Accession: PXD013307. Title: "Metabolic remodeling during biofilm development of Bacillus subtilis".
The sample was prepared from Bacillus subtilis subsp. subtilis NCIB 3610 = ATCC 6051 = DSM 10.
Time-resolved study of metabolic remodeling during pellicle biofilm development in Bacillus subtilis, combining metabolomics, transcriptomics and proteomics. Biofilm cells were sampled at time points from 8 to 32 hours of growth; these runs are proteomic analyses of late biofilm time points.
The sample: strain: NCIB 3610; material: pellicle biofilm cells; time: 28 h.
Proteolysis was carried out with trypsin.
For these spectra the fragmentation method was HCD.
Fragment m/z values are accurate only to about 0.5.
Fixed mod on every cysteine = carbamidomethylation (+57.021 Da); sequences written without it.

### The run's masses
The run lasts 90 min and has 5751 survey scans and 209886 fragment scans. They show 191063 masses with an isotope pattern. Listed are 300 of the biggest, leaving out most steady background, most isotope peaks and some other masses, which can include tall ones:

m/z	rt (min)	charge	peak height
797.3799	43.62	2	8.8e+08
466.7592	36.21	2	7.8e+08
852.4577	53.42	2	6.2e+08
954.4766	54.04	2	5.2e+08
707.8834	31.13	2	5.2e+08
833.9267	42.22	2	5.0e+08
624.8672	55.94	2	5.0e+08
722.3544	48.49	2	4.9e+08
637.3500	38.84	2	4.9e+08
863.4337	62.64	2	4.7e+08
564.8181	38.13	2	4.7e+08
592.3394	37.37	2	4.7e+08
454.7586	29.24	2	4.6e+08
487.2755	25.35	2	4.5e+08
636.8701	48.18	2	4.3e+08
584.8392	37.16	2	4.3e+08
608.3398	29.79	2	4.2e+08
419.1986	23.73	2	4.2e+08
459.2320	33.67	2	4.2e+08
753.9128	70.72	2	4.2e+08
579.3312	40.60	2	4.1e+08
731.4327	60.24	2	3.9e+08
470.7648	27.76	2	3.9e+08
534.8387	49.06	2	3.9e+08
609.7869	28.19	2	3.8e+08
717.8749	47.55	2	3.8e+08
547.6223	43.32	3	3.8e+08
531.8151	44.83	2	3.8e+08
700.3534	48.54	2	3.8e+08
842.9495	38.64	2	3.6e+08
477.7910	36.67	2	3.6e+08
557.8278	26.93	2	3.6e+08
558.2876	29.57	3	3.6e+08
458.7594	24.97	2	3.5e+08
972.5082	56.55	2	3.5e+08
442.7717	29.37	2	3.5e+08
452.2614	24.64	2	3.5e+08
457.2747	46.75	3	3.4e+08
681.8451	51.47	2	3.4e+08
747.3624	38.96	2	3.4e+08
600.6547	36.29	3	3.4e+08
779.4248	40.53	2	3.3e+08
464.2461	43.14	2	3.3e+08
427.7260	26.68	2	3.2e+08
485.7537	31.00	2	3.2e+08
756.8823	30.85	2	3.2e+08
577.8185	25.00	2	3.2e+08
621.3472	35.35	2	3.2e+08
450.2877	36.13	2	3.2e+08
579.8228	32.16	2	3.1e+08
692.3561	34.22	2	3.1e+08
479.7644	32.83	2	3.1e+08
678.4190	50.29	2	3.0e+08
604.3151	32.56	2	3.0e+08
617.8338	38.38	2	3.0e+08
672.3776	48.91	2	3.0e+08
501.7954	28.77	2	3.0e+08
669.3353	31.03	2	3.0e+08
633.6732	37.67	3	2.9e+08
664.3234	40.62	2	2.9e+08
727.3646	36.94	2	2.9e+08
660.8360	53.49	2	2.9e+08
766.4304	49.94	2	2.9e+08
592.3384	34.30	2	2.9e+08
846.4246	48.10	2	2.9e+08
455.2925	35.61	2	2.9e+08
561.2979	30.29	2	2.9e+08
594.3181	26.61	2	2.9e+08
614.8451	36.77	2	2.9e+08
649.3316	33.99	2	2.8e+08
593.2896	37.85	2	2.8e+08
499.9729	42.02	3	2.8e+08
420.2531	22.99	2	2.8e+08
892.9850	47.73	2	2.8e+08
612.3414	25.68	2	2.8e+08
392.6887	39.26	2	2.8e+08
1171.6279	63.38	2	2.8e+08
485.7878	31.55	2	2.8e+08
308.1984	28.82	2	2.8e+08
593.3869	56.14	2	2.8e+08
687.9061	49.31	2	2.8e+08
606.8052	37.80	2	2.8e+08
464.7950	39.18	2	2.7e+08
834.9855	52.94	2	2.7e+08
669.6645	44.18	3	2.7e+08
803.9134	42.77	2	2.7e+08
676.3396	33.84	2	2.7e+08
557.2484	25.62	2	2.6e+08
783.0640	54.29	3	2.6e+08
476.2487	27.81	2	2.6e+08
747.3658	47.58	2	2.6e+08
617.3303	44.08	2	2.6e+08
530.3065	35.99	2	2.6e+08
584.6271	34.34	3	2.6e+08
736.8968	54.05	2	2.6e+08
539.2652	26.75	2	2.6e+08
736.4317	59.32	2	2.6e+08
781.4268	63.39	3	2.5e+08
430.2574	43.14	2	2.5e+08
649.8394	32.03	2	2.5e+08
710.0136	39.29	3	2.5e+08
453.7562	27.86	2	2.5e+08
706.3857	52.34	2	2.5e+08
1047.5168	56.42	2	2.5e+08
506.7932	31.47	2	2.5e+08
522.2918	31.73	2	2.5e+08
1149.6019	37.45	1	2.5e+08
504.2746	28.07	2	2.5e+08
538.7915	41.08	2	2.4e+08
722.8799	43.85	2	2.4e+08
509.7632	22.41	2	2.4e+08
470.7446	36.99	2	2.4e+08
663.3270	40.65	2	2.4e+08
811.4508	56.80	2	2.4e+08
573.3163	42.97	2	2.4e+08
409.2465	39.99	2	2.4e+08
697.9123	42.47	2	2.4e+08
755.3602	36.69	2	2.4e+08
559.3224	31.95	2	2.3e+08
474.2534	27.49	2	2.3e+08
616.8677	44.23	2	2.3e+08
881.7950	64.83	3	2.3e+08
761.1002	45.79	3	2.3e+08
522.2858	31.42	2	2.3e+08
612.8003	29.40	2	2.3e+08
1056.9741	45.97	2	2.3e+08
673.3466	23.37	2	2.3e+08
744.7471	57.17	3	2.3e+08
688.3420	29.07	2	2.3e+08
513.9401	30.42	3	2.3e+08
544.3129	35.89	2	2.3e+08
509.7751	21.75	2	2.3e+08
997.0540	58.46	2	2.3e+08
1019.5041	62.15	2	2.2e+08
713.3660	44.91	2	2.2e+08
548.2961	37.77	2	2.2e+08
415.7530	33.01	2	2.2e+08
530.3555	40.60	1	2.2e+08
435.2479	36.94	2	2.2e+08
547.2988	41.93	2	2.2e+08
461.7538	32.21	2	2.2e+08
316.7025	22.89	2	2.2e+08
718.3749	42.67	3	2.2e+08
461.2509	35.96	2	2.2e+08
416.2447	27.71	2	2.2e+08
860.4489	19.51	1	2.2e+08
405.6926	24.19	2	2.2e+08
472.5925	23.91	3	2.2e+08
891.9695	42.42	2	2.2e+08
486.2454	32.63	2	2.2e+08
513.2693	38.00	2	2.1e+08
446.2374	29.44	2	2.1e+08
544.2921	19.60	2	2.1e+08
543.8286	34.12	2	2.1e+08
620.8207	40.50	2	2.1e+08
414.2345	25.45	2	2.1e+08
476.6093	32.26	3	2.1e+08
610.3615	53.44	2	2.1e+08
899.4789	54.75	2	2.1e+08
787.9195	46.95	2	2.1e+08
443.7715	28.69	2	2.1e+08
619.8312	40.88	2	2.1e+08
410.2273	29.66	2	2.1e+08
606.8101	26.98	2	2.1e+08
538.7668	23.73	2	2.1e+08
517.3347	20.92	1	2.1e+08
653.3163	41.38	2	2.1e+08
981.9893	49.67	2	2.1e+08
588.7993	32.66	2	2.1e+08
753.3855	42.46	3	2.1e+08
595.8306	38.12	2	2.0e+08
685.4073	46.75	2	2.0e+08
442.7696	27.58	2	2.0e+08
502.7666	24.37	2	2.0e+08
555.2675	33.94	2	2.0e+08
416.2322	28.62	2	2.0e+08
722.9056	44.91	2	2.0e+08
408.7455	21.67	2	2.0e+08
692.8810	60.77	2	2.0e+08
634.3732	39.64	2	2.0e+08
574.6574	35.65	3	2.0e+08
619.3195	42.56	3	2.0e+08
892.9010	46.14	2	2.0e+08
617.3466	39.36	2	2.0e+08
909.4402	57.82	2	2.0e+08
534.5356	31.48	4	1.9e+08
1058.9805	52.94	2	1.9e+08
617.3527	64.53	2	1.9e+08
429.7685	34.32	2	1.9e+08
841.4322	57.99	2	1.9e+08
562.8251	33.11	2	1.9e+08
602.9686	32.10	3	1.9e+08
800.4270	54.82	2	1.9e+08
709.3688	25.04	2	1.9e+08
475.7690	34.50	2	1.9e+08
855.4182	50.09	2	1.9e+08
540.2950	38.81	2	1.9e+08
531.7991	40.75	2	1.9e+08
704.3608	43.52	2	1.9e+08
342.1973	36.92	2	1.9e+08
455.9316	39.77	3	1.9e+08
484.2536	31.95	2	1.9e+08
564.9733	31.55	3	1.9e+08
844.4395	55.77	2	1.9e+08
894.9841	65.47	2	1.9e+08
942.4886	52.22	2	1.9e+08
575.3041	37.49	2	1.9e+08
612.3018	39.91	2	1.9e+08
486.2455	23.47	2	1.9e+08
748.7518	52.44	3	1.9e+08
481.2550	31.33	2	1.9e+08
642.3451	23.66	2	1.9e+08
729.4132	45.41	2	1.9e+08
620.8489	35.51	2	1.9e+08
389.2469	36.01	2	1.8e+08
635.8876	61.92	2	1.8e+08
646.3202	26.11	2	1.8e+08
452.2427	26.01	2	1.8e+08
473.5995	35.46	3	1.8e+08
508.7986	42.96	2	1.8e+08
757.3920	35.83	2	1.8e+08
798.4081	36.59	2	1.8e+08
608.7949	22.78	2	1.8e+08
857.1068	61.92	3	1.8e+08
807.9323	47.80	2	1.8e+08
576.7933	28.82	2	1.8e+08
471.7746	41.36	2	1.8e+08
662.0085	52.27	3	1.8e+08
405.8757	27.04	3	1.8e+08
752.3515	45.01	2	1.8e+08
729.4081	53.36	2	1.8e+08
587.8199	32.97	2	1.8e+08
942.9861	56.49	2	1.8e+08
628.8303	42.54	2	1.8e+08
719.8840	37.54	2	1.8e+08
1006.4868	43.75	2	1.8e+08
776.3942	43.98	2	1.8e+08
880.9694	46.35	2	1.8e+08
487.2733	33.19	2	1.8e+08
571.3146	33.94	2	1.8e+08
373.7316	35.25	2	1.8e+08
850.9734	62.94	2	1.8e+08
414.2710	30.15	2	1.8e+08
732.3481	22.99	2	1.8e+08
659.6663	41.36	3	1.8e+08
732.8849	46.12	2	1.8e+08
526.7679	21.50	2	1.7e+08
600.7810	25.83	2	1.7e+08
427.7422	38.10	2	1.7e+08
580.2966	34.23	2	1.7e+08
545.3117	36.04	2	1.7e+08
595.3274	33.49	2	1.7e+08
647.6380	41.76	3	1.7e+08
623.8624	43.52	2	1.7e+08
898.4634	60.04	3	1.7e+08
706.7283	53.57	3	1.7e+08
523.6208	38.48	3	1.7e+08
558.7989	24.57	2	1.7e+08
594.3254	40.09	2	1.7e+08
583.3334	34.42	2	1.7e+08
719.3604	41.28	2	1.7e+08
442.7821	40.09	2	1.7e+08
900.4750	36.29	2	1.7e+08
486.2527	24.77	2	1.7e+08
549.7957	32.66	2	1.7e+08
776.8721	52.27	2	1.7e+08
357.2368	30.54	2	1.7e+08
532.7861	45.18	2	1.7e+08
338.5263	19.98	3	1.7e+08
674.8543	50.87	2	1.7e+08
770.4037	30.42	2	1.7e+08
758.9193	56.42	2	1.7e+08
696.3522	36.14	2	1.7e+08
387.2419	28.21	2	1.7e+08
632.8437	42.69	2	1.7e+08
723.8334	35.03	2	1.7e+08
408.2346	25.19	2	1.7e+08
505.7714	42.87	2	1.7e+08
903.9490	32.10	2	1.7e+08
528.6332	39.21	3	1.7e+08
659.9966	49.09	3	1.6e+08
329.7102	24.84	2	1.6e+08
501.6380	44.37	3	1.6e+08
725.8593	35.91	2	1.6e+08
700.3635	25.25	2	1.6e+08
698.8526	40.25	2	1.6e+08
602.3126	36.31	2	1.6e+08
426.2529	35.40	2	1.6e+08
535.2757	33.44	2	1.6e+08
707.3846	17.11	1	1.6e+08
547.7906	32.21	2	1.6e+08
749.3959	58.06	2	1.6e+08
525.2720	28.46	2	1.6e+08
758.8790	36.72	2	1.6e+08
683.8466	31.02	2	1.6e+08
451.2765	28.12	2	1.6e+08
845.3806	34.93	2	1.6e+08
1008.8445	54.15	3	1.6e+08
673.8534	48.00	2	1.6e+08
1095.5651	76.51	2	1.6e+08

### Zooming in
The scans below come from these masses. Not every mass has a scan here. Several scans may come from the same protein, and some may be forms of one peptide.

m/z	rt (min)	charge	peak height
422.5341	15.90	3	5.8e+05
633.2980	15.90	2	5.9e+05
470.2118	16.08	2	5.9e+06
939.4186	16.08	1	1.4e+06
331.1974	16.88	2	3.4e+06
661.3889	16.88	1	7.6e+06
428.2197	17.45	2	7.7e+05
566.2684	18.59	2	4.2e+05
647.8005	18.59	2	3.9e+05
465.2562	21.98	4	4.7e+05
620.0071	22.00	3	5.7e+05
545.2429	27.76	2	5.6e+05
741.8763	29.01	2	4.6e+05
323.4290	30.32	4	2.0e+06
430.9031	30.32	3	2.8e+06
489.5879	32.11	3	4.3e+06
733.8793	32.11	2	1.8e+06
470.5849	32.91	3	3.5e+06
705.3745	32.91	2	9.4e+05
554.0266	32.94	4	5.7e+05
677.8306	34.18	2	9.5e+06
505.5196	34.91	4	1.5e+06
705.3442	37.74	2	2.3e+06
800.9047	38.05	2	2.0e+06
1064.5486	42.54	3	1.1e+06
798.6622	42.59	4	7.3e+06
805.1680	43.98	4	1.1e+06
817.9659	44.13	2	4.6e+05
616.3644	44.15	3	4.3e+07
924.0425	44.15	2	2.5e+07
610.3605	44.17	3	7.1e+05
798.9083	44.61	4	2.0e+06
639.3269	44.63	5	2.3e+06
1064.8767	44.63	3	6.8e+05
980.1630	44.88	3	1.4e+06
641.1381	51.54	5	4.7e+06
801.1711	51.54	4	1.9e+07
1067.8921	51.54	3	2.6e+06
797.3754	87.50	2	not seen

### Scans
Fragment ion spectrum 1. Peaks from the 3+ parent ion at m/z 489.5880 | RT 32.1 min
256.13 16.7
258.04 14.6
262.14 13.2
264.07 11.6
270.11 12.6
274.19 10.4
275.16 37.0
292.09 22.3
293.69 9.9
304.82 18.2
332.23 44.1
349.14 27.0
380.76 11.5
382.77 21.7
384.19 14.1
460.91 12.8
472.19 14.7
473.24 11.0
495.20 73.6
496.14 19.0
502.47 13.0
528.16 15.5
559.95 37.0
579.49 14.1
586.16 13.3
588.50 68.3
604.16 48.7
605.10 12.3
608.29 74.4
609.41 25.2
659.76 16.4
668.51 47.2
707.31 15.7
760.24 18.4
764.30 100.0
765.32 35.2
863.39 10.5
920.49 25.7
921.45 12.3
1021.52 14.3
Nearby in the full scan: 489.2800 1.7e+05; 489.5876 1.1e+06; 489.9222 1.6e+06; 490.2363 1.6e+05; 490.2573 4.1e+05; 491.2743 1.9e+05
Sequence: MCGPTGVGVLYGKK
Confidence: 99%
Alternatives: none in contention
Ion assignments: 264.07 is a2, 275.16 is y2, 292.09 is b2, 304.82 is y5^2+, 332.23 is y3, 349.14 is b3, 380.76 is b8^2+, 382.77 is y7^2+, 460.91 is y9^2+, 495.20 is y4, 496.14 is y4 M+1, 559.95 is y11^2+, 586.16 is b6-18, 588.50 is y12^2+, 604.16 is b6, 605.10 is b6 M+1, 608.29 is y5, 609.41 is y5 M+1, 668.51 is y13^2+, 707.31 is y6, 760.24 is b8, 764.30 is y7, 765.32 is y7 M+1, 863.39 is y8, 920.49 is y9, 921.45 is y9 M+1, 1021.52 is y10

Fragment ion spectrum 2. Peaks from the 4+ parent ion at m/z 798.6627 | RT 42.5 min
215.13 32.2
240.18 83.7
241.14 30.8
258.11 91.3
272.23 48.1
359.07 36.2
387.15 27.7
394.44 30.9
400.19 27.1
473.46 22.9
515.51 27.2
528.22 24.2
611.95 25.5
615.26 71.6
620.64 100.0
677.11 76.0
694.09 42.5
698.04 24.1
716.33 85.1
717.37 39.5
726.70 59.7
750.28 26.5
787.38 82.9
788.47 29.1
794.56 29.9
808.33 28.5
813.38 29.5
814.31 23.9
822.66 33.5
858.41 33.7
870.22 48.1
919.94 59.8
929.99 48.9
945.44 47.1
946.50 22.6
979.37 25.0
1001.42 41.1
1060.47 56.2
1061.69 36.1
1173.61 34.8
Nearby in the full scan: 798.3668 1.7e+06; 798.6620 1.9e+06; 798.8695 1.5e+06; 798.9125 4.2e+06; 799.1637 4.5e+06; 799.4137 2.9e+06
Sequence: EQFPILHQQVNGHDLVYLDSAATSQKPR
Confidence: 90%
Alternatives: none in contention
Ion assignments: 258.11 is b2, 272.23 is y2, 387.15 is b3-18, 400.19 is y3, 473.46 is y9^2+, 528.22 is y4, 615.26 is y5 or b5, 716.33 is y6, 717.37 is y6 M+1, 787.38 is y7, 788.47 is y7 M+1, 813.38 is b14-18^2+, 822.66 is b14^2+, 858.41 is y8, 945.44 is y9, 946.50 is y9 M+1, 1060.47 is y10, 1173.61 is y11

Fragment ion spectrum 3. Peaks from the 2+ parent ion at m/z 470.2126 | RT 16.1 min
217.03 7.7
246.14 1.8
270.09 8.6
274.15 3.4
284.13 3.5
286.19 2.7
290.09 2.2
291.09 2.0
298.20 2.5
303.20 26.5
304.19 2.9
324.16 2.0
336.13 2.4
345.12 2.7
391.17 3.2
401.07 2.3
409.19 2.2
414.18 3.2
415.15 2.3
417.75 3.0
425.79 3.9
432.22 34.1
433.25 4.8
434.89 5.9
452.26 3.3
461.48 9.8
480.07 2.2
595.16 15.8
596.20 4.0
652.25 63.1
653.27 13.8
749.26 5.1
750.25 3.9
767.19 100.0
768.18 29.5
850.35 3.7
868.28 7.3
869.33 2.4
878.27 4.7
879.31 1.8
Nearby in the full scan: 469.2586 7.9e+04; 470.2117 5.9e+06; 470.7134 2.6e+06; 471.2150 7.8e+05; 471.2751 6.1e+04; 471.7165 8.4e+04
Sequence: ATDGYEGAR
Confidence: 99%
Alternatives: none in contention
Ion assignments: 246.14 is y2, 270.09 is b3-18, 298.20 is y5^2+, 303.20 is y3, 345.12 is b4, 414.18 is y4-18, 432.22 is y4, 433.25 is y4 M+1, 461.48 is precursor-18^2+, 595.16 is y5, 596.20 is y5 M+1, 652.25 is y6, 653.27 is y6 M+1, 749.26 is y7-18, 767.19 is y7, 768.18 is y7 M+1, 850.35 is y8-18, 868.28 is y8, 869.33 is y8 M+1

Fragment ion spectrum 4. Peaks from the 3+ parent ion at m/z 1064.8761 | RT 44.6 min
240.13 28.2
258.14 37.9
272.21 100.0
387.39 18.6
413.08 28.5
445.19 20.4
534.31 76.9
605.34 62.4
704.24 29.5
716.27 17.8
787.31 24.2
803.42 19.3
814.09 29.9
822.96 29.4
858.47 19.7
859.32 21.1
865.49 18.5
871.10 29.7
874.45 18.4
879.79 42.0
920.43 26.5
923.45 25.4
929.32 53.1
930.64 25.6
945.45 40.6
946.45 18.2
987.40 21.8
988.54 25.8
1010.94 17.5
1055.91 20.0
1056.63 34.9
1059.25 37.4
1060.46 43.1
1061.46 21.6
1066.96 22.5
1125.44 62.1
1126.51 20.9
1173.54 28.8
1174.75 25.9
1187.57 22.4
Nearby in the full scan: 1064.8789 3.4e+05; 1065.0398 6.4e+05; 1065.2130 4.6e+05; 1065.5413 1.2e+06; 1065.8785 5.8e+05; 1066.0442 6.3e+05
Compared with scan 2, the neutral mass is about 0.98 Da heavier. Recurring here: that scan's b14^2+, y2, y6, y7, y8, y9, y10 and y11.
Sequence: EQFPILHQQVN(+0.98)GHDLVYLDSAATSQKPR
Confidence: 85%
Alternatives: none in contention
Ion assignments: 240.13 is b2-18, 258.14 is b2, 272.21 is y2, 716.27 is y6, 787.31 is y7, 822.96 is b14^2+, 858.47 is y8, 865.49 is b7, 879.79 is b15^2+, 929.32 is y17^2+ or b16^2+, 945.45 is y9, 946.45 is y9 M+1, 987.40 is y18^2+, 1010.94 is b17^2+, 1060.46 is y10, 1061.46 is y10 M+1, 1066.96 is b18^2+, 1173.54 is y11

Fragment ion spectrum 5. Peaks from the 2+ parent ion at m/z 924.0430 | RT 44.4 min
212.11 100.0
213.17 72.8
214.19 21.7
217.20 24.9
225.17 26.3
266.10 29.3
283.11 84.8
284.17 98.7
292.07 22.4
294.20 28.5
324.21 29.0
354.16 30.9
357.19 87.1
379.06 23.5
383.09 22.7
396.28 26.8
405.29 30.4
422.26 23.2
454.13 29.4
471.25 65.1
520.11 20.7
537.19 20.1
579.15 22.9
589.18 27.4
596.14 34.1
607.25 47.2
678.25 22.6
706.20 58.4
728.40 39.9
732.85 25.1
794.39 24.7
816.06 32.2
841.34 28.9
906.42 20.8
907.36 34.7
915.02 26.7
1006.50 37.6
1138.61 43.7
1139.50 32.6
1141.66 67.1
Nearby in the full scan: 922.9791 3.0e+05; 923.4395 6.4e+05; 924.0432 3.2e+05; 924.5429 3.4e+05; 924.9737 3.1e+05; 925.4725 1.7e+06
Sequence: IVAVSHVSNVLGTVNPIK
Confidence: 99%
Alternatives: none in contention
Ion assignments: 266.10 is b3-18, 284.17 is b3, 357.19 is y3, 383.09 is b4, 454.13 is y4-17 or b9^2+, 471.25 is y4, 589.18 is b6-18 or b12^2+, 607.25 is b6, 678.25 is a7, 706.20 is b7, 728.40 is y7, 732.85 is y14^2+, 794.39 is b16^2+, 841.34 is y8, 907.36 is b9, 915.02 is precursor-18^2+, 1006.50 is b10, 1141.66 is y11

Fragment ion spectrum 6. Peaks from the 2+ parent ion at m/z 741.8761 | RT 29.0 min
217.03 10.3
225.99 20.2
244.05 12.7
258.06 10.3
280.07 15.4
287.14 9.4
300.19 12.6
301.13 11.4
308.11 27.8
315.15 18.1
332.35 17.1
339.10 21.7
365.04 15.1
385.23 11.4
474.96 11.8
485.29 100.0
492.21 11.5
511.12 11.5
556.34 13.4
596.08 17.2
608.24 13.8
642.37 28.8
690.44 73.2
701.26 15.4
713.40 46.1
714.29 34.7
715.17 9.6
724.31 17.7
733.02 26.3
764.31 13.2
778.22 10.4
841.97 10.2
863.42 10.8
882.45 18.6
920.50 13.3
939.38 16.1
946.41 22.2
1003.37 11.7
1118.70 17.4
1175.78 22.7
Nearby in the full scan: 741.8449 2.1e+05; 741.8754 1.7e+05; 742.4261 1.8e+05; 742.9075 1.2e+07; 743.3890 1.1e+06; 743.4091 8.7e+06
Compared with scan 1, the neutral mass is about 16.00 Da heavier. Shared peaks include that scan's y3, y5, y7, y8 and y9. Shifted by that mass: scan 1's b2 to 308.11, b3 to 365.04.
Sequence: M(+15.99)CGPTGVGVLYGKK
Confidence: 99%
Alternatives: none in contention
Ion assignments: 280.07 is a2, 308.11 is b2, 315.15 is y3-17, 332.35 is y3, 365.04 is b3, 608.24 is y5, 690.44 is y6-17, 701.26 is b7-18, 733.02 is precursor-18^2+, 764.31 is y7, 863.42 is y8, 920.50 is y9, 1118.70 is y11, 1175.78 is y12

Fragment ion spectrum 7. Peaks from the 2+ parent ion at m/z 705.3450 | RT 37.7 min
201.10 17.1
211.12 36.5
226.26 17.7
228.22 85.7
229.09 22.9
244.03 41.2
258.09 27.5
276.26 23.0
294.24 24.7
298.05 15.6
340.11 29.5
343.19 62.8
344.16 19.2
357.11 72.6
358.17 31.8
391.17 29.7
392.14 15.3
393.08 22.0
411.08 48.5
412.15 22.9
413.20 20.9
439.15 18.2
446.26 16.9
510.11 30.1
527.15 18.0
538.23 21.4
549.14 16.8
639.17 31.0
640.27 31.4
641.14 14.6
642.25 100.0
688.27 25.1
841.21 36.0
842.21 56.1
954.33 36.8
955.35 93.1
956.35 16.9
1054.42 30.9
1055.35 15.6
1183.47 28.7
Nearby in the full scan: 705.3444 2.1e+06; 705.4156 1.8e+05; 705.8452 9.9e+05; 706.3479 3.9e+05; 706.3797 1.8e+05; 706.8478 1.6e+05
Sequence: LNEVLSDTFDEK
Confidence: 99%
Alternatives: none in contention
Ion assignments: 211.12 is b2-17, 228.22 is b2, 258.09 is y2-18, 276.26 is y2, 340.11 is b3-17, 357.11 is b3, 391.17 is y3, 439.15 is b4-17, 527.15 is y9^2+, 538.23 is y4, 639.17 is y5, 841.21 is y7, 954.33 is y8

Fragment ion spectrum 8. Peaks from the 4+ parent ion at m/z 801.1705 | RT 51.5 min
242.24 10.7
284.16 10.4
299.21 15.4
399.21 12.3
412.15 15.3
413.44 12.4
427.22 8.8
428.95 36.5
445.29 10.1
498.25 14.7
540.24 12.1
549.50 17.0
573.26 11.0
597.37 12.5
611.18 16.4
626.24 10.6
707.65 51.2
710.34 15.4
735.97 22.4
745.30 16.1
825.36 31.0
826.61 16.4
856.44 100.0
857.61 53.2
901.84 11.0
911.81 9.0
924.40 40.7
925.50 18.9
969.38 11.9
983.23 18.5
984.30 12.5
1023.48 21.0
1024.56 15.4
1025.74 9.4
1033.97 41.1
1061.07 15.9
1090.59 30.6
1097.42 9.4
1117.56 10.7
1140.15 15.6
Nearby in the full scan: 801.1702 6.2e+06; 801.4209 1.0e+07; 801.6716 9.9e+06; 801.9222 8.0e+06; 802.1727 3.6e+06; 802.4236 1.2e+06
Sequence: ANLKPGDEVVITYMEHHANIIPWQQAVK
Confidence: 90%
Alternatives: none in contention
Ion assignments: 299.21 is b3, 399.21 is a4, 413.44 is b8^2+, 427.22 is b4, 428.95 is y7^2+, 445.29 is y4, 573.26 is y5, 707.65 is b19^3+, 745.30 is b20^3+, 825.36 is b8, 856.44 is y7, 857.61 is y7 M+1, 901.84 is y15^2+, 924.40 is b9, 925.50 is b9 M+1, 969.38 is y8, 983.23 is y16^2+, 1023.48 is b10, 1024.56 is b10 M+1, 1033.97 is y17^2+

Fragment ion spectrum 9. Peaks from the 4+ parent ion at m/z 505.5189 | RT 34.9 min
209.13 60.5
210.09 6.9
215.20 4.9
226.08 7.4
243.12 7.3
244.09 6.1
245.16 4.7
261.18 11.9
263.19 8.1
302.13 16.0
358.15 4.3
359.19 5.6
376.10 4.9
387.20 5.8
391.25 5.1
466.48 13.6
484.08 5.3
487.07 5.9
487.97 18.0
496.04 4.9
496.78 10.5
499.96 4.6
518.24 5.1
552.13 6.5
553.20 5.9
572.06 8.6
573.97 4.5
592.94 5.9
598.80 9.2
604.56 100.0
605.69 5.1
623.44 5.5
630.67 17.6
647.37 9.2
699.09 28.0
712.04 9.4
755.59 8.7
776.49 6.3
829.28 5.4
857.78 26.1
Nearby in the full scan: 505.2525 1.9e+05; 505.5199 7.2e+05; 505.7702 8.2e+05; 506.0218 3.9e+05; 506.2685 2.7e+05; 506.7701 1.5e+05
Sequence: AHPGFIHIRPVFEEQNK
Confidence: 99%
Alternatives: none in contention
Ion assignments: 209.13 is b2, 243.12 is y2-18, 261.18 is y2, 466.48 is y11^3+, 496.04 is y8^2+, 518.24 is y4, 572.06 is y14^3+, 573.97 is y9^2+, 604.56 is y15^3+ or b11-18^2+, 623.44 is b6, 630.67 is y10^2+, 647.37 is y5, 699.09 is y11^2+, 755.59 is y12^2+, 857.78 is y14^2+

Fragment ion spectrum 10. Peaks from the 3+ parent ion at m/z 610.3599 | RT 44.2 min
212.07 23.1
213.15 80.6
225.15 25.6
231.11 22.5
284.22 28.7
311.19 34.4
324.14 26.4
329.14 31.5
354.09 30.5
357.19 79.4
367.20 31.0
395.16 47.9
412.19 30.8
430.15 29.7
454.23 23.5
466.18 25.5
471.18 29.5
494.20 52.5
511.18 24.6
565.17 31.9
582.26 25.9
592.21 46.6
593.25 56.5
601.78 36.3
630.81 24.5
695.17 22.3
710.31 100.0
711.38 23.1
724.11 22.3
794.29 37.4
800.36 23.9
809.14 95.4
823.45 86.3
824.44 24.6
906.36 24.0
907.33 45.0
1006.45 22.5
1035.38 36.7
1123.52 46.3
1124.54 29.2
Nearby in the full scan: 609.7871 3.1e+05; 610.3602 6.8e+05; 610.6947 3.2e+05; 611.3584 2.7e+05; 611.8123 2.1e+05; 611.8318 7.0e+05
Against scan 5, this peptide measures about 18.01 Da lighter. Recurring here: scan 5's b3, b9, b10, y3 and y4. Moved by the same mass, divided by the ion's charge: that scan's y7 to 710.31, y8 to 823.45, y11 to 1123.52, y14^2+ to 724.11.
Sequence: IVAVSHVSNVLGT(-18.01)VNPIK
Confidence: 85%
Alternatives: none in contention
Ion assignments: 213.15 is b2, 284.22 is b3, 354.09 is b7^2+, 357.19 is y3, 412.19 is y8^2+, 454.23 is b9^2+ or y4-17, 471.18 is y4, 630.81 is b13^2+, 710.31 is y7, 711.38 is y7 M+1, 724.11 is y14^2+, 800.36 is y16-17^2+ or y16-18^2+, 809.14 is y16^2+, 823.45 is y8, 824.44 is y8 M+1, 907.33 is b9, 1006.45 is b10, 1123.52 is y11, 1124.54 is y11 M+1

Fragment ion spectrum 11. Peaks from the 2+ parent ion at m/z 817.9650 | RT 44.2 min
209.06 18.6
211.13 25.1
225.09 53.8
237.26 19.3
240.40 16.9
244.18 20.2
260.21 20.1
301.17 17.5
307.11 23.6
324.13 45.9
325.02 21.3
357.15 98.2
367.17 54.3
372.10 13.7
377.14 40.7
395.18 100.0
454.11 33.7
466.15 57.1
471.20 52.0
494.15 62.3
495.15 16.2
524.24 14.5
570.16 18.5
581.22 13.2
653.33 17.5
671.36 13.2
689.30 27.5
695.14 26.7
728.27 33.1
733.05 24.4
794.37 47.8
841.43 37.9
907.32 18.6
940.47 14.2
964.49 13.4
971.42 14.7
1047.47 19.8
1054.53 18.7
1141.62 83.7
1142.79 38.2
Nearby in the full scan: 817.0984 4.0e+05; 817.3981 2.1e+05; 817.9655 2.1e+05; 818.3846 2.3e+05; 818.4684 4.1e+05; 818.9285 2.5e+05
Relative to scan 5, this peptide measures about 212.16 Da lighter. The two peak together, so the shorter may have broken off the longer in the ion source. Shared peaks include scan 5's y3, y4, y7, y8, y11 and y14^2+. Moved by the same mass: scan 5's b6 to 395.18 (b4 here), b7 to 494.15 (b5 here), b9 to 695.14 (b7 here), b10 to 794.37 (b8 here).
Sequence: AVSHVSNVLGTVNPIK
Confidence: 99%
Alternatives: none in contention
Ion assignments: 260.21 is y2, 357.15 is y3, 367.17 is a4, 377.14 is b4-18, 395.18 is b4, 454.11 is b9^2+ or y4-17, 466.15 is a5, 471.20 is y4, 494.15 is b5, 495.15 is b5 M+1, 570.16 is y5, 581.22 is b6, 653.33 is y6-18, 671.36 is y6, 689.30 is y13^2+, 695.14 is b7, 728.27 is y7, 733.05 is y14^2+, 794.37 is b8, 841.43 is y8, 907.32 is b9, 940.47 is y9, 964.49 is b10, 1047.47 is b11-18, 1054.53 is y10, 1141.62 is y11, 1142.79 is y11 M+1

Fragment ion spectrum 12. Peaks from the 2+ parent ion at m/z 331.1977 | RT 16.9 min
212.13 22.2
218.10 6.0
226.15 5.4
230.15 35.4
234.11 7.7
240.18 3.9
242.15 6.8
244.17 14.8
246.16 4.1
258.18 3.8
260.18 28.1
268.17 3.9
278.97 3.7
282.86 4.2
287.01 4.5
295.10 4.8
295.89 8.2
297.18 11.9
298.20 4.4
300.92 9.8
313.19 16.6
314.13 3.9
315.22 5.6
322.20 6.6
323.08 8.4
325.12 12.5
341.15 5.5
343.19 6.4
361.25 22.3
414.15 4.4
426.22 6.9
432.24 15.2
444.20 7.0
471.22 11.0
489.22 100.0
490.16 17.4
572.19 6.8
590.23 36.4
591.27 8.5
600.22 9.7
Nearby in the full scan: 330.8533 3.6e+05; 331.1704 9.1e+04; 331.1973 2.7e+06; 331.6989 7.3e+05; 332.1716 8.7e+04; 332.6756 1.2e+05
Sequence: ATGATLK
Confidence: 99%
Alternatives: none in contention
Ion assignments: 212.13 is b3-18, 230.15 is b3, 242.15 is y2-18, 260.18 is y2, 295.89 is y6^2+, 322.20 is precursor-18^2+, 343.19 is y3-18, 361.25 is y3, 414.15 is y4-18, 432.24 is y4, 471.22 is y5-18, 489.22 is y5, 490.16 is y5 M+1, 590.23 is y6, 591.27 is y6 M+1

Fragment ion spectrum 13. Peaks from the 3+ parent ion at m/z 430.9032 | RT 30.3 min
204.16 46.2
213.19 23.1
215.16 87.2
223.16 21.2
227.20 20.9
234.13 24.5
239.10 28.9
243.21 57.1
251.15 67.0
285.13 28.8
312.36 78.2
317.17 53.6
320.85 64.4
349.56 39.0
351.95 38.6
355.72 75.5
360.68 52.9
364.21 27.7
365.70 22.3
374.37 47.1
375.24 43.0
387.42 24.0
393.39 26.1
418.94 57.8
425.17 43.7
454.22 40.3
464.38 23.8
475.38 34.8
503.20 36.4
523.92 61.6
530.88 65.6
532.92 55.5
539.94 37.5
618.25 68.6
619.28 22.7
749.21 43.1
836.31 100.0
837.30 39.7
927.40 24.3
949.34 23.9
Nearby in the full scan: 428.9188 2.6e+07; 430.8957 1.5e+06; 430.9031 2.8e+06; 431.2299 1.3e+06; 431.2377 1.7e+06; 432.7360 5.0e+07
Sequence: ILHTADWHLGK
Confidence: 99%
Alternatives: none in contention
Ion assignments: 204.16 is y2, 227.20 is b2, 317.17 is y3, 320.85 is y5^2+, 355.72 is y9^3+, 364.21 is b3, 393.39 is y10^3+, 425.17 is precursor-18^3+, 454.22 is y4, 464.38 is y8^2+, 532.92 is y9^2+, 927.40 is y8

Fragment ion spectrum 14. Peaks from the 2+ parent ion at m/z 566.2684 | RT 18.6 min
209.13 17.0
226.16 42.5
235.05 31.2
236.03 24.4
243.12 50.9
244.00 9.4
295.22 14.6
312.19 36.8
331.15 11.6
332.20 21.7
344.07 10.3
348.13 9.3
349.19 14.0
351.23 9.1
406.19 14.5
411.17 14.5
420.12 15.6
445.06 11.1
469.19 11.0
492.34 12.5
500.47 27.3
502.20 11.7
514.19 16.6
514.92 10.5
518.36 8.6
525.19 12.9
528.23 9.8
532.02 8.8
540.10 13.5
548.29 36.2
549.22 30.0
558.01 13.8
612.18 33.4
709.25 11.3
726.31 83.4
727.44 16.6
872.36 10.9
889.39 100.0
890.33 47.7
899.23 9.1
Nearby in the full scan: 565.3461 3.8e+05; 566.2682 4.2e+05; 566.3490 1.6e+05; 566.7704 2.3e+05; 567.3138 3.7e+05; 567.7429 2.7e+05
Sequence: NQYNSNVHR
Confidence: 99%
Alternatives: none in contention
Ion assignments: 226.16 is b2-17, 243.12 is b2, 312.19 is y2, 406.19 is b3, 411.17 is y3, 502.20 is b4-18, 525.19 is y4, 612.18 is y5, 709.25 is y6-17, 726.31 is y6, 727.44 is y6 M+1, 872.36 is y7-17, 889.39 is y7, 890.33 is y7 M+1

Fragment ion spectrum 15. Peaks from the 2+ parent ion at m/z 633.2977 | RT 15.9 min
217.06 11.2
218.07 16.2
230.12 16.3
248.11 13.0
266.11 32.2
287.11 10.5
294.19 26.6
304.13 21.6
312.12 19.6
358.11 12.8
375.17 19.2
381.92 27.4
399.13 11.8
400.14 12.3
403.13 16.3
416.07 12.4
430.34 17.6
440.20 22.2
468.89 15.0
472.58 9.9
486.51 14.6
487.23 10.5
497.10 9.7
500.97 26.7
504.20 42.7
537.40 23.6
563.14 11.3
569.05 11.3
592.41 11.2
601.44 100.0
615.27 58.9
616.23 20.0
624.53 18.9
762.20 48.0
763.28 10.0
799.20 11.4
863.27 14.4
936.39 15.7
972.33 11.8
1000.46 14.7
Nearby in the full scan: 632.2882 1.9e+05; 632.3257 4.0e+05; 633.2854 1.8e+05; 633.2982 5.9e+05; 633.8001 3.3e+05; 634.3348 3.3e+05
Sequence: AGHHCAQPLM(+15.99)K
Confidence: 99%
Alternatives: none in contention
Ion assignments: 248.11 is b3-18, 266.11 is b3, 294.19 is y2, 375.17 is a4, 403.13 is b4, 487.23 is y4-17, 500.97 is y8^2+, 504.20 is y4, 563.14 is b5, 615.27 is y5-17, 624.53 is precursor-18^2+, 762.20 is b7, 763.28 is b7 M+1, 863.27 is y7, 972.33 is b9, 1000.46 is y8

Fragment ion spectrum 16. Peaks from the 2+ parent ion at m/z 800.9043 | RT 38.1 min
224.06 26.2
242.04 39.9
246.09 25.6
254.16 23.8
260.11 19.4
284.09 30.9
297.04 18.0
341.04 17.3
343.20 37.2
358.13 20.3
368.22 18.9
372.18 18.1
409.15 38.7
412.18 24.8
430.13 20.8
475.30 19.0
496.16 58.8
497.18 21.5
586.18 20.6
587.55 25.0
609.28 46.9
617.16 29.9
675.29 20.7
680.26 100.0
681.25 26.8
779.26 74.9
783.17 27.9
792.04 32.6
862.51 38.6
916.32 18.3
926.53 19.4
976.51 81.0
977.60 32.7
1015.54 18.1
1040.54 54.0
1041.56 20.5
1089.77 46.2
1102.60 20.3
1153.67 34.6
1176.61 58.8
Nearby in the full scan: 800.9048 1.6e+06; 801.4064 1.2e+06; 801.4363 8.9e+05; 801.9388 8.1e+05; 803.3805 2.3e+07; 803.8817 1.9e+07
Sequence: GTTTSLNM(+15.99)VALSYAR
Confidence: 99%
Alternatives: none in contention
Ion assignments: 242.04 is b3-18, 246.09 is y2, 260.11 is b3, 343.20 is b4-18, 409.15 is y3, 430.13 is b5-18, 496.16 is y4, 497.18 is y4 M+1, 609.28 is y5, 675.29 is b7, 680.26 is y6, 681.25 is y6 M+1, 779.26 is y7, 792.04 is precursor-18^2+, 926.53 is y8, 1040.54 is y9, 1041.56 is y9 M+1, 1153.67 is y10

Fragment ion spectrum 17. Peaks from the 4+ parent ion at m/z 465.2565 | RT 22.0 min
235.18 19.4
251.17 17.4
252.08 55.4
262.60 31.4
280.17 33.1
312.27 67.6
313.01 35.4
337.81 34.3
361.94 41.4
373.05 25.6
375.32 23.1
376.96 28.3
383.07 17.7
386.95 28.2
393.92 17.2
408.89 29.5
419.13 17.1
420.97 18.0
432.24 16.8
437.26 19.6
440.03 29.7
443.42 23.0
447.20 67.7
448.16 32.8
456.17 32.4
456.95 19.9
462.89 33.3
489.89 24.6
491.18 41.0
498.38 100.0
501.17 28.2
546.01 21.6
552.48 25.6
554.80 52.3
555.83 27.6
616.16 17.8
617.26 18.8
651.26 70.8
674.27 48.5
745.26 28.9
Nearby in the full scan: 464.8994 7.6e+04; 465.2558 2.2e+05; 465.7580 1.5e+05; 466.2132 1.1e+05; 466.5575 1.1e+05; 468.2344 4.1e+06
Sequence: GKRPIVVIAGNHDNPDR
Confidence: 99%
Alternatives: none in contention
Ion assignments: 251.17 is y4^2+, 312.27 is b9^3+, 386.95 is y3, 432.24 is b8^2+, 462.89 is y8^2+, 498.38 is y9^2+, 501.17 is y4, 554.80 is y10^2+, 616.16 is y5, 651.26 is b6

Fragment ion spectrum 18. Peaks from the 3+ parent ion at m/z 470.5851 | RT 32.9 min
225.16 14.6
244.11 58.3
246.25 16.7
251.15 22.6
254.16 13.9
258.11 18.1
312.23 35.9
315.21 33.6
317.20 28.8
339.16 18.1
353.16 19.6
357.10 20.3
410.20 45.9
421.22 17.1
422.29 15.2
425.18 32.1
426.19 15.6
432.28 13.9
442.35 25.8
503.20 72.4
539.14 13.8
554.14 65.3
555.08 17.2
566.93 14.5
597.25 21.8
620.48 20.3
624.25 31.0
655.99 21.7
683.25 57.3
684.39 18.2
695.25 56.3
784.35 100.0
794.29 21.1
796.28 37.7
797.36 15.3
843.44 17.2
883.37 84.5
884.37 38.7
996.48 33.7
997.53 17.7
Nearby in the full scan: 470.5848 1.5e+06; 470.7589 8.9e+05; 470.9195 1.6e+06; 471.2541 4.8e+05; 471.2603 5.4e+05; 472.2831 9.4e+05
Sequence: VADQLSLEEIHR
Confidence: 99%
Alternatives: none in contention
Ion assignments: 258.11 is a3, 312.23 is y2, 425.18 is y3, 442.35 is y7^2+, 554.14 is y4, 555.08 is y4 M+1, 597.25 is b6-17, 620.48 is y10^2+, 655.99 is y11^2+, 683.25 is y5, 684.39 is y5 M+1, 796.28 is y6, 797.36 is y6 M+1, 883.37 is y7, 884.37 is y7 M+1, 996.48 is y8, 997.53 is y8 M+1

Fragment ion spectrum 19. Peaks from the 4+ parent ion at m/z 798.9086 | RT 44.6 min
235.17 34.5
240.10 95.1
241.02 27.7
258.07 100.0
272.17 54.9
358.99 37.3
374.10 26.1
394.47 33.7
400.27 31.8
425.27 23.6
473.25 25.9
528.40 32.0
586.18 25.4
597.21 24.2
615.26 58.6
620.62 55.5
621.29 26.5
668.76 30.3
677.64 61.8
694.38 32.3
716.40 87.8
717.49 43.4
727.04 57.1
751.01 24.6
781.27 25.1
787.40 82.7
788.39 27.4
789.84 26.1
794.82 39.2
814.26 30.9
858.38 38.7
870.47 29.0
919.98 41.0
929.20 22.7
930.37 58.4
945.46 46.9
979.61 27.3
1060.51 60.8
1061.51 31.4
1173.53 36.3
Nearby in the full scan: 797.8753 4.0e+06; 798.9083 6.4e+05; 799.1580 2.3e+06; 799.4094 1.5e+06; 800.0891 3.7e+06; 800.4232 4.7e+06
Same neutral mass as scan 4, in a different charge state and at about the same time. Shared peaks include scan 4's b2, y2, y6, y7, y8, y9, y10 and y11.
Sequence: EQFPILHQQVN(+0.98)GHDLVYLDSAATSQKPR
Confidence: 55%
Alternatives: EQFPILHQQ(+0.98)VNGHDLVYLDSAATSQKPR, 5%; EQFPILHQ(+0.98)QVNGHDLVYLDSAATSQKPR, 5%
The doubt is over which residue is modified.
Ion assignments (top candidate): 240.10 is b2-18, 258.07 is b2, 272.17 is y2, 400.27 is y3, 473.25 is y9^2+, 528.40 is y4, 597.21 is b5-18 or y5-18, 615.26 is b5 or y5, 668.76 is y12^2+ or b11^2+, 716.40 is y6, 717.49 is y6 M+1, 787.40 is y7, 788.39 is y7 M+1, 858.38 is y8, 870.47 is b15-18^2+, 929.20 is b16^2+ or y17^2+, 930.37 is y25^3+, 945.46 is y9, 1060.51 is y10, 1061.51 is y10 M+1, 1173.53 is y11

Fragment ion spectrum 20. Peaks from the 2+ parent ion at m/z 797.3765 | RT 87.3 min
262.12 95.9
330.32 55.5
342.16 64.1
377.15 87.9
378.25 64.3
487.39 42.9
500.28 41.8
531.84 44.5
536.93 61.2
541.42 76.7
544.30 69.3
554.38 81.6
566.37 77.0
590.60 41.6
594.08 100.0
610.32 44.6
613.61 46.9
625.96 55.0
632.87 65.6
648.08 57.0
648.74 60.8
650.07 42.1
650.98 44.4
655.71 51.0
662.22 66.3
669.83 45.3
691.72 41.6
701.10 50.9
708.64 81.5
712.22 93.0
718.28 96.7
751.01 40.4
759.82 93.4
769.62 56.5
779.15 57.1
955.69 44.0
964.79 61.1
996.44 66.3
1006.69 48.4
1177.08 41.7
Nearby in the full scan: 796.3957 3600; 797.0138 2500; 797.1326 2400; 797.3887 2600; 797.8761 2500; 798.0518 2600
Sequence: none found

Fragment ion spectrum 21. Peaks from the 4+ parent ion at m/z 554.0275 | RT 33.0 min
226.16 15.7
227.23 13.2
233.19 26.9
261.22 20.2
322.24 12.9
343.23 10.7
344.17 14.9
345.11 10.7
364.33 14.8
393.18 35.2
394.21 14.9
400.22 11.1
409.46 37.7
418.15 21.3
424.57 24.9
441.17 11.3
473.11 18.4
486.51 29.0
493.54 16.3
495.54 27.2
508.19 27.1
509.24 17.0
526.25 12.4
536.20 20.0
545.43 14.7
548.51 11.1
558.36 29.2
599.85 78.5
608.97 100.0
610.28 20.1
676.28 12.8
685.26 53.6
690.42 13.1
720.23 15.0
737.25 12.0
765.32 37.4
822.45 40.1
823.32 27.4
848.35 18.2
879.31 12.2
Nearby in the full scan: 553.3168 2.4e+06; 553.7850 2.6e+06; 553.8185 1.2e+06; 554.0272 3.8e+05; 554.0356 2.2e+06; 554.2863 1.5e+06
Sequence: unknown

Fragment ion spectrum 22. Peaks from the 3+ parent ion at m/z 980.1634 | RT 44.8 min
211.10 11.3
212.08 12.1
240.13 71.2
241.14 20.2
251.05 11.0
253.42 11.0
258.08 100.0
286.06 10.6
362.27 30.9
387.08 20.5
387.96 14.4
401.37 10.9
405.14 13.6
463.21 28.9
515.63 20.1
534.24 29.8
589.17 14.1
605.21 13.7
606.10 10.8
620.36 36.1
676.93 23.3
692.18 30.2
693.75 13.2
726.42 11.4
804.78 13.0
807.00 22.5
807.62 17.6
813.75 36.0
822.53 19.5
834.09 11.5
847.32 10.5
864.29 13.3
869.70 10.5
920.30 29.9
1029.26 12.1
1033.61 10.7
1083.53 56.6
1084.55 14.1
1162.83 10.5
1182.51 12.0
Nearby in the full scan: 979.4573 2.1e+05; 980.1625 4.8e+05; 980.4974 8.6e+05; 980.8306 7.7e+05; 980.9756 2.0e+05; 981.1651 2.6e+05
Relative to scan 2, the neutral mass is about 253.15 Da lighter. Recurring here: scan 2's b2 and b14^2+. Moved by the same mass: scan 2's y6 to 463.21 (y4 here), y7 to 534.24 (y5 here), y8 to 605.21 (y6 here), y9 to 692.18 (y7 here), y11 to 920.30 (y9 here).
Sequence: EQFPILHQQVNGHDLVYLDSAATSQK
Confidence: 99%
Alternatives: none in contention
Ion assignments: 240.13 is b2-18, 258.08 is b2, 362.27 is y3, 387.08 is b3-18, 405.14 is b3, 463.21 is y4, 534.24 is y5, 605.21 is y6, 692.18 is y7, 822.53 is b14^2+, 847.32 is b7-18, 920.30 is y9, 1083.53 is y10, 1084.55 is y10 M+1, 1162.83 is y21^2+, 1182.51 is y11

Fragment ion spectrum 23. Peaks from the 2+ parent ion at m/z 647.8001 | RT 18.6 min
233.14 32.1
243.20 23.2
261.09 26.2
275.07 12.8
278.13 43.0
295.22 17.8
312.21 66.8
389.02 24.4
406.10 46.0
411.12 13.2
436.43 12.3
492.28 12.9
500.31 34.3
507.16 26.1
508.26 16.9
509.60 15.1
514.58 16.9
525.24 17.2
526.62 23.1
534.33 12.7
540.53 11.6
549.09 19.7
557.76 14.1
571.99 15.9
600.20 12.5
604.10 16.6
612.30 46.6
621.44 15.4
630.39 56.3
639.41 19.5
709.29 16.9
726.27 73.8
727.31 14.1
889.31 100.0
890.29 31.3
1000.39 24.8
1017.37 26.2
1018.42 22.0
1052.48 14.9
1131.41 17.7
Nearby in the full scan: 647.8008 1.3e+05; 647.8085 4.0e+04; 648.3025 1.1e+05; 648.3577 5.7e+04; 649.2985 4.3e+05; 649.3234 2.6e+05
Relative to scan 14, the neutral mass is about 163.06 Da heavier. The two peak together, so the shorter may have broken off the longer in the ion source. Shared peaks include that scan's y2, y3, y4, y5, y6 and y7. Moved by the same mass: that scan's b2 to 406.10 (b3 here).
Sequence: YNQYNSNVHR
Confidence: 99%
Alternatives: none in contention
Ion assignments: 261.09 is b2-17, 278.13 is b2, 312.21 is y2, 389.02 is b3-17, 406.10 is b3, 411.12 is y3, 507.16 is y4-18, 525.24 is y4, 612.30 is y5, 709.29 is y6-17, 726.27 is y6, 727.31 is y6 M+1, 889.31 is y7, 890.29 is y7 M+1, 1000.39 is y8-17, 1017.37 is y8, 1131.41 is y9

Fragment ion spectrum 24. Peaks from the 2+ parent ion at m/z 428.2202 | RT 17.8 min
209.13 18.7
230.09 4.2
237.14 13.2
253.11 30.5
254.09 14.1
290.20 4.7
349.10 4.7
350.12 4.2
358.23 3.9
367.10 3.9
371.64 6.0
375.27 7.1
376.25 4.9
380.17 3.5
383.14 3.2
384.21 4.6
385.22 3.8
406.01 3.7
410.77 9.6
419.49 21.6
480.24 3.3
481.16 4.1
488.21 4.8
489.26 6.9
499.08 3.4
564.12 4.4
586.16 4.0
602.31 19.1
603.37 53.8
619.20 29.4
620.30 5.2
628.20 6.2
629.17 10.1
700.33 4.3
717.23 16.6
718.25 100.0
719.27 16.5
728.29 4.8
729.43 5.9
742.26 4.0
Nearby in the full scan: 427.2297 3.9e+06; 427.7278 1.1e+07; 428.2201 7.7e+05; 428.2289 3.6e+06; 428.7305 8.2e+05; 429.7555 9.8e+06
Sequence: HVSIEDR
Confidence: 95%
Alternatives: none in contention
Ion assignments: 209.13 is a2, 237.14 is b2, 290.20 is y2, 419.49 is precursor-18^2+, 602.31 is y5-17, 619.20 is y5, 620.30 is y5 M+1, 700.33 is y6-18, 718.25 is y6, 719.27 is y6 M+1

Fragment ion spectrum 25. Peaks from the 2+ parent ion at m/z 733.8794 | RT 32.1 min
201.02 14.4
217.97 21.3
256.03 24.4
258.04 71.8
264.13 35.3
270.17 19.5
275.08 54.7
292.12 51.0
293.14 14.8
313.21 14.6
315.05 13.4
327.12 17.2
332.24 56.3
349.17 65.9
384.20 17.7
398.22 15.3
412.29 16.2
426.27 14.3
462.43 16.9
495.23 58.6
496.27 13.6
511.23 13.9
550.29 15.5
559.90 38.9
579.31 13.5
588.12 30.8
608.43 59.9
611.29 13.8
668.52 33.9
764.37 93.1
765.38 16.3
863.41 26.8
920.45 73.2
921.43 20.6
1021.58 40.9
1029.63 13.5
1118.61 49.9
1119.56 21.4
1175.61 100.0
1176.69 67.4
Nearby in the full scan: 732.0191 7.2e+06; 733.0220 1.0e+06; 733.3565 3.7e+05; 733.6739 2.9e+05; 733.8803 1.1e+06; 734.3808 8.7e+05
Same neutral mass as scan 1, in a different charge state and at about the same time. Recurring here: that scan's y5, y7, y8, y9, y10, y11^2+, y12^2+ and y13^2+.
Sequence: MCGPTGVGVLYGKK
Confidence: 99%
Alternatives: none in contention
Ion assignments: 264.13 is a2, 275.08 is y2, 292.12 is b2, 315.05 is y3-17, 332.24 is y3, 349.17 is b3, 495.23 is y4, 496.27 is y4 M+1, 511.23 is y10^2+, 559.90 is y11^2+, 579.31 is y12-18^2+, 588.12 is y12^2+, 608.43 is y5, 668.52 is y13^2+, 764.37 is y7, 765.38 is y7 M+1, 863.41 is y8, 920.45 is y9, 921.43 is y9 M+1, 1021.58 is y10, 1118.61 is y11, 1119.56 is y11 M+1, 1175.61 is y12, 1176.69 is y12 M+1

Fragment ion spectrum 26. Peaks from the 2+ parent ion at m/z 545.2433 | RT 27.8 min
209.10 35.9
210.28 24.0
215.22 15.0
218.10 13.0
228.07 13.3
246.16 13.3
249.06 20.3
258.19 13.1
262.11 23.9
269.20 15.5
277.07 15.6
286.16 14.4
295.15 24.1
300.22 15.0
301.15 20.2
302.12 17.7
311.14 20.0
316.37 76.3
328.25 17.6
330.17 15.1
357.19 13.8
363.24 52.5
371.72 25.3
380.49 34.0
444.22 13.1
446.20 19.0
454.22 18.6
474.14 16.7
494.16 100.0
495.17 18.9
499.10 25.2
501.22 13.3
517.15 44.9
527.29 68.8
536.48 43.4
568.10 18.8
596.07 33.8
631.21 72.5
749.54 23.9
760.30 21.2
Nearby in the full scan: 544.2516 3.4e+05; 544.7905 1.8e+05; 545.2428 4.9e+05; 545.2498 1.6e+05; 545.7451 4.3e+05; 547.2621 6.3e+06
Sequence: (-17.03)-QAFEHMTSR
Confidence: 99%
Alternatives: none in contention
Ion assignments: 262.11 is y2, 316.37 is y5^2+, 330.17 is b3, 363.24 is y3, 380.49 is y6^2+, 454.22 is y7^2+, 494.16 is y4, 495.17 is y4 M+1, 536.48 is precursor-18^2+, 596.07 is b5, 631.21 is y5, 760.30 is y6

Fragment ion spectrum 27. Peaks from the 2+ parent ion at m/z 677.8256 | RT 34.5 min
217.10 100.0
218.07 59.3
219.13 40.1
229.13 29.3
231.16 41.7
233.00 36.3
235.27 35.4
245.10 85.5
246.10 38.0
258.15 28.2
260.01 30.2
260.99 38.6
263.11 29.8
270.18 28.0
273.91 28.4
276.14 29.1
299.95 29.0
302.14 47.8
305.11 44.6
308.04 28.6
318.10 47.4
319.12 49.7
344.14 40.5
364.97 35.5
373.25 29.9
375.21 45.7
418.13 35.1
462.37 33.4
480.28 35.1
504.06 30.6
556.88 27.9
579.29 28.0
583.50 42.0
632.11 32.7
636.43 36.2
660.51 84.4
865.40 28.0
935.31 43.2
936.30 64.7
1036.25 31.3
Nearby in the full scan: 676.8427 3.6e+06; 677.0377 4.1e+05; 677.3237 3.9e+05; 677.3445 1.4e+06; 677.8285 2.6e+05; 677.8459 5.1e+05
Relative to scan 6, this peptide measures about 128.10 Da lighter. The peaks in common include scan 6's b2 and b3. Moved by the same mass: scan 6's y5 to 480.28 (y4 here), y7 to 636.43 (y6 here).
Sequence: M(+15.99)CGPTGVGVLYGK
Confidence: 90%
Alternatives: none in contention
Ion assignments: 308.04 is b2, 364.97 is b3, 462.37 is b4 or y4-18, 480.28 is y4, 579.29 is y5, 636.43 is y6

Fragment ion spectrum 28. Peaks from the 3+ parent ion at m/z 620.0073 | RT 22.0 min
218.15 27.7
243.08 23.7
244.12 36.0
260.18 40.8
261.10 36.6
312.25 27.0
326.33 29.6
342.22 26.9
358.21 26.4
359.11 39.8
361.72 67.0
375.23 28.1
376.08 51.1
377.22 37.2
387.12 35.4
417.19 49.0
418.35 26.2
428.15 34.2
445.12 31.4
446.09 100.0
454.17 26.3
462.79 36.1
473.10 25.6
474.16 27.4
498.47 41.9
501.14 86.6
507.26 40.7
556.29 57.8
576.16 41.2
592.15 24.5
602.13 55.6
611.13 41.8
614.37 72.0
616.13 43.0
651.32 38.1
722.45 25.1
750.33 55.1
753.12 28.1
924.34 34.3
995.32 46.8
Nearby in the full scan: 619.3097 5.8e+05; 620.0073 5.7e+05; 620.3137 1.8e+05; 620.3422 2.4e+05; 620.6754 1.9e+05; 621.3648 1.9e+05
The same neutral mass as scan 17, in a different charge state and at about the same time. The peaks in common include scan 17's b6, b9^3+, y3, y4, y5, y8^2+ and y9^2+.
Sequence: GKRPIVVIAGNHDNPDR
Confidence: 99%
Alternatives: none in contention
Ion assignments: 312.25 is b9^3+, 326.33 is b6^2+, 342.22 is b3, 387.12 is y3, 454.17 is y8-17^2+ or y8-18^2+, 462.79 is y8^2+, 474.16 is y13^3+, 498.47 is y9^2+, 501.14 is y4, 616.13 is y5, 651.32 is b6, 722.45 is a7, 750.33 is b7, 753.12 is y6, 924.34 is y8, 995.32 is y9

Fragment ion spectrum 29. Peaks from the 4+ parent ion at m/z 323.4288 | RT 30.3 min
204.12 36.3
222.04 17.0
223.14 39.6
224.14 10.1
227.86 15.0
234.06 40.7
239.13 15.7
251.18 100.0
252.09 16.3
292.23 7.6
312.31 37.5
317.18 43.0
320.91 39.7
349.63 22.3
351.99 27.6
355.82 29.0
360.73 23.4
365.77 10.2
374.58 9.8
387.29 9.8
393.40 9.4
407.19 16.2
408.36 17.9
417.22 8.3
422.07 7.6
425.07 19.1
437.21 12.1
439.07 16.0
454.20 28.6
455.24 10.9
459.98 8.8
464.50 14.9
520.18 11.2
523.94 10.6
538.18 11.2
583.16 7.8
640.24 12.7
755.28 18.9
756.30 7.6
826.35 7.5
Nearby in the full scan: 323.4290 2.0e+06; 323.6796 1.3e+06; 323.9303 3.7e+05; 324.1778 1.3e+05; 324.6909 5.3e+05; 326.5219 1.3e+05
The same neutral mass as scan 13, in a different charge state and at about the same time. The peaks in common include scan 13's y2, y3, y4, y5^2+, y8^2+ and y10^3+.
Sequence: ILHTADWHLGK
Confidence: 99%
Alternatives: none in contention
Ion assignments: 204.12 is y2, 317.18 is y3, 320.91 is y5^2+, 393.40 is y10^3+, 437.21 is y4-17 or a4, 454.20 is y4, 455.24 is y4 M+1, 464.50 is y8^2+, 640.24 is y5, 755.28 is y6, 756.30 is y6 M+1, 826.35 is y7

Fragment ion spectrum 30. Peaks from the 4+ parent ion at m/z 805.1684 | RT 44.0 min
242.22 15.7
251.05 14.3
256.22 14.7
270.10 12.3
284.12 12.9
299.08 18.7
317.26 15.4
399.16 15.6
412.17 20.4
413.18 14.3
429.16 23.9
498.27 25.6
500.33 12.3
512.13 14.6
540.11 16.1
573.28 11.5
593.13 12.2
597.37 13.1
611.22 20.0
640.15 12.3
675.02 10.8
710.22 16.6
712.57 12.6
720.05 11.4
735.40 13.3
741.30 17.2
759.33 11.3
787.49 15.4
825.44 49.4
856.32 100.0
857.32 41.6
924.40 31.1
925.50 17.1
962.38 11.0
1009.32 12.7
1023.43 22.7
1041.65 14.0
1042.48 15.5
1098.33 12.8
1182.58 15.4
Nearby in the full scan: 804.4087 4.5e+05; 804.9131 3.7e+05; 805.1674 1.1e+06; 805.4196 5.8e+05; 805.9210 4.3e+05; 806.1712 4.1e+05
Against scan 8, the neutral mass is about 15.99 Da heavier. Shared peaks include that scan's b3, b8, b9, b10, y5 and y7. Shifted by that mass, divided by the ion's charge: scan 8's y17^2+ to 1041.65.
Sequence: ANLKPGDEVVITYM(+15.99)EHHANIIPWQQAVK
Confidence: 90%
Alternatives: none in contention
Ion assignments: 299.08 is b3, 317.26 is y3, 399.16 is a4, 512.13 is b10^2+, 573.28 is y5, 741.30 is y6-18, 759.33 is y6, 825.44 is b8, 856.32 is y7, 857.32 is y7 M+1, 924.40 is b9, 925.50 is b9 M+1, 1023.43 is b10, 1041.65 is y17^2+, 1098.33 is y18^2+

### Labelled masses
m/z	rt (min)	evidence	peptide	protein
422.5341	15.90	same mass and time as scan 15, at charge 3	AGHHCAQPLM(+15.99)K	sufS
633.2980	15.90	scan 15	AGHHCAQPLM(+15.99)K	sufS
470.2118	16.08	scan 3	ATDGYEGAR	sufS
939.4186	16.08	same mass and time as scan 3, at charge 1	ATDGYEGAR	sufS
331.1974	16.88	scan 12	ATGATLK	sufS
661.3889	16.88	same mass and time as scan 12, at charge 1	ATGATLK	sufS
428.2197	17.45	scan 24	HVSIEDR	sbcD
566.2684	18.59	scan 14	NQYNSNVHR	sufS
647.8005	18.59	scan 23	YNQYNSNVHR	sufS
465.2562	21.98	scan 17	GKRPIVVIAGNHDNPDR	sbcD
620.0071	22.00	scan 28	GKRPIVVIAGNHDNPDR	sbcD
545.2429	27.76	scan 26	(-17.03)-QAFEHMTSR	sbcD
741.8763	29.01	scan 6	M(+15.99)CGPTGVGVLYGKK	sufS
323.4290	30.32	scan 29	ILHTADWHLGK	sbcD
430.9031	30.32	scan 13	ILHTADWHLGK	sbcD
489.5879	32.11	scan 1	MCGPTGVGVLYGKK	sufS
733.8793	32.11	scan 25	MCGPTGVGVLYGKK	sufS
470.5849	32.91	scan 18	VADQLSLEEIHR	sbcD
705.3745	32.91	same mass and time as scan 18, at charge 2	VADQLSLEEIHR	sbcD
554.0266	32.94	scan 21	no label	-
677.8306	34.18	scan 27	M(+15.99)CGPTGVGVLYGK	sufS
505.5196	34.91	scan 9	AHPGFIHIRPVFEEQNK	sbcD
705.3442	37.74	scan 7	LNEVLSDTFDEK	sbcD
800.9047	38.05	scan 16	GTTTSLNM(+15.99)VALSYAR	sufS
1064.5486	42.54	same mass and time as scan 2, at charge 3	EQFPILHQQVNGHDLVYLDSAATSQKPR	sufS
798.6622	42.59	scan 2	EQFPILHQQVNGHDLVYLDSAATSQKPR	sufS
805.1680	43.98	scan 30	ANLKPGDEVVITYM(+15.99)EHHANIIPWQQAVK	sufS
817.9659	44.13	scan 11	AVSHVSNVLGTVNPIK	sufS
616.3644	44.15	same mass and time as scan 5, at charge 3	IVAVSHVSNVLGTVNPIK	sufS
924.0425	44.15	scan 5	IVAVSHVSNVLGTVNPIK	sufS
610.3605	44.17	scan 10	IVAVSHVSNVLGT(-18.01)VNPIK	sufS
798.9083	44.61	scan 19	EQFPILHQQVN(+0.98)GHDLVYLDSAATSQKPR (uncertain)	sufS, if the peptide is right
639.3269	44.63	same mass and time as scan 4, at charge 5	EQFPILHQQVN(+0.98)GHDLVYLDSAATSQKPR	sufS
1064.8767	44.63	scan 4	EQFPILHQQVN(+0.98)GHDLVYLDSAATSQKPR	sufS
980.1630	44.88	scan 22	EQFPILHQQVNGHDLVYLDSAATSQK	sufS
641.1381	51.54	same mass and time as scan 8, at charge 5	ANLKPGDEVVITYMEHHANIIPWQQAVK	sufS
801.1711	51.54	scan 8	ANLKPGDEVVITYMEHHANIIPWQQAVK	sufS
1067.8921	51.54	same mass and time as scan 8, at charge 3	ANLKPGDEVVITYMEHHANIIPWQQAVK	sufS
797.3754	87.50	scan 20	no label	-

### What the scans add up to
- Scans 1, 2, 3, 4, 5, 6, 8, 10, 11, 12, 14, 15, 16, 22, 23, 25, 27 and 30: 13 peptides of Cysteine desulfurase SufS (sufS, O32164). These scans cover residues 8-35, 45-54, 63-71, 91-140, 165-182, 225-238 and 357-367 of its 406 residues. Scan 19 may belong here too.
- Scans 7, 9, 13, 17, 18, 24, 26, 28 and 29: 7 peptides of Nuclease SbcCD subunit D (sbcD, P23479). These scans cover residues 3-13, 74-90, 138-149, 161-169, 310-321, 325-341 and 350-356 of its 391 residues.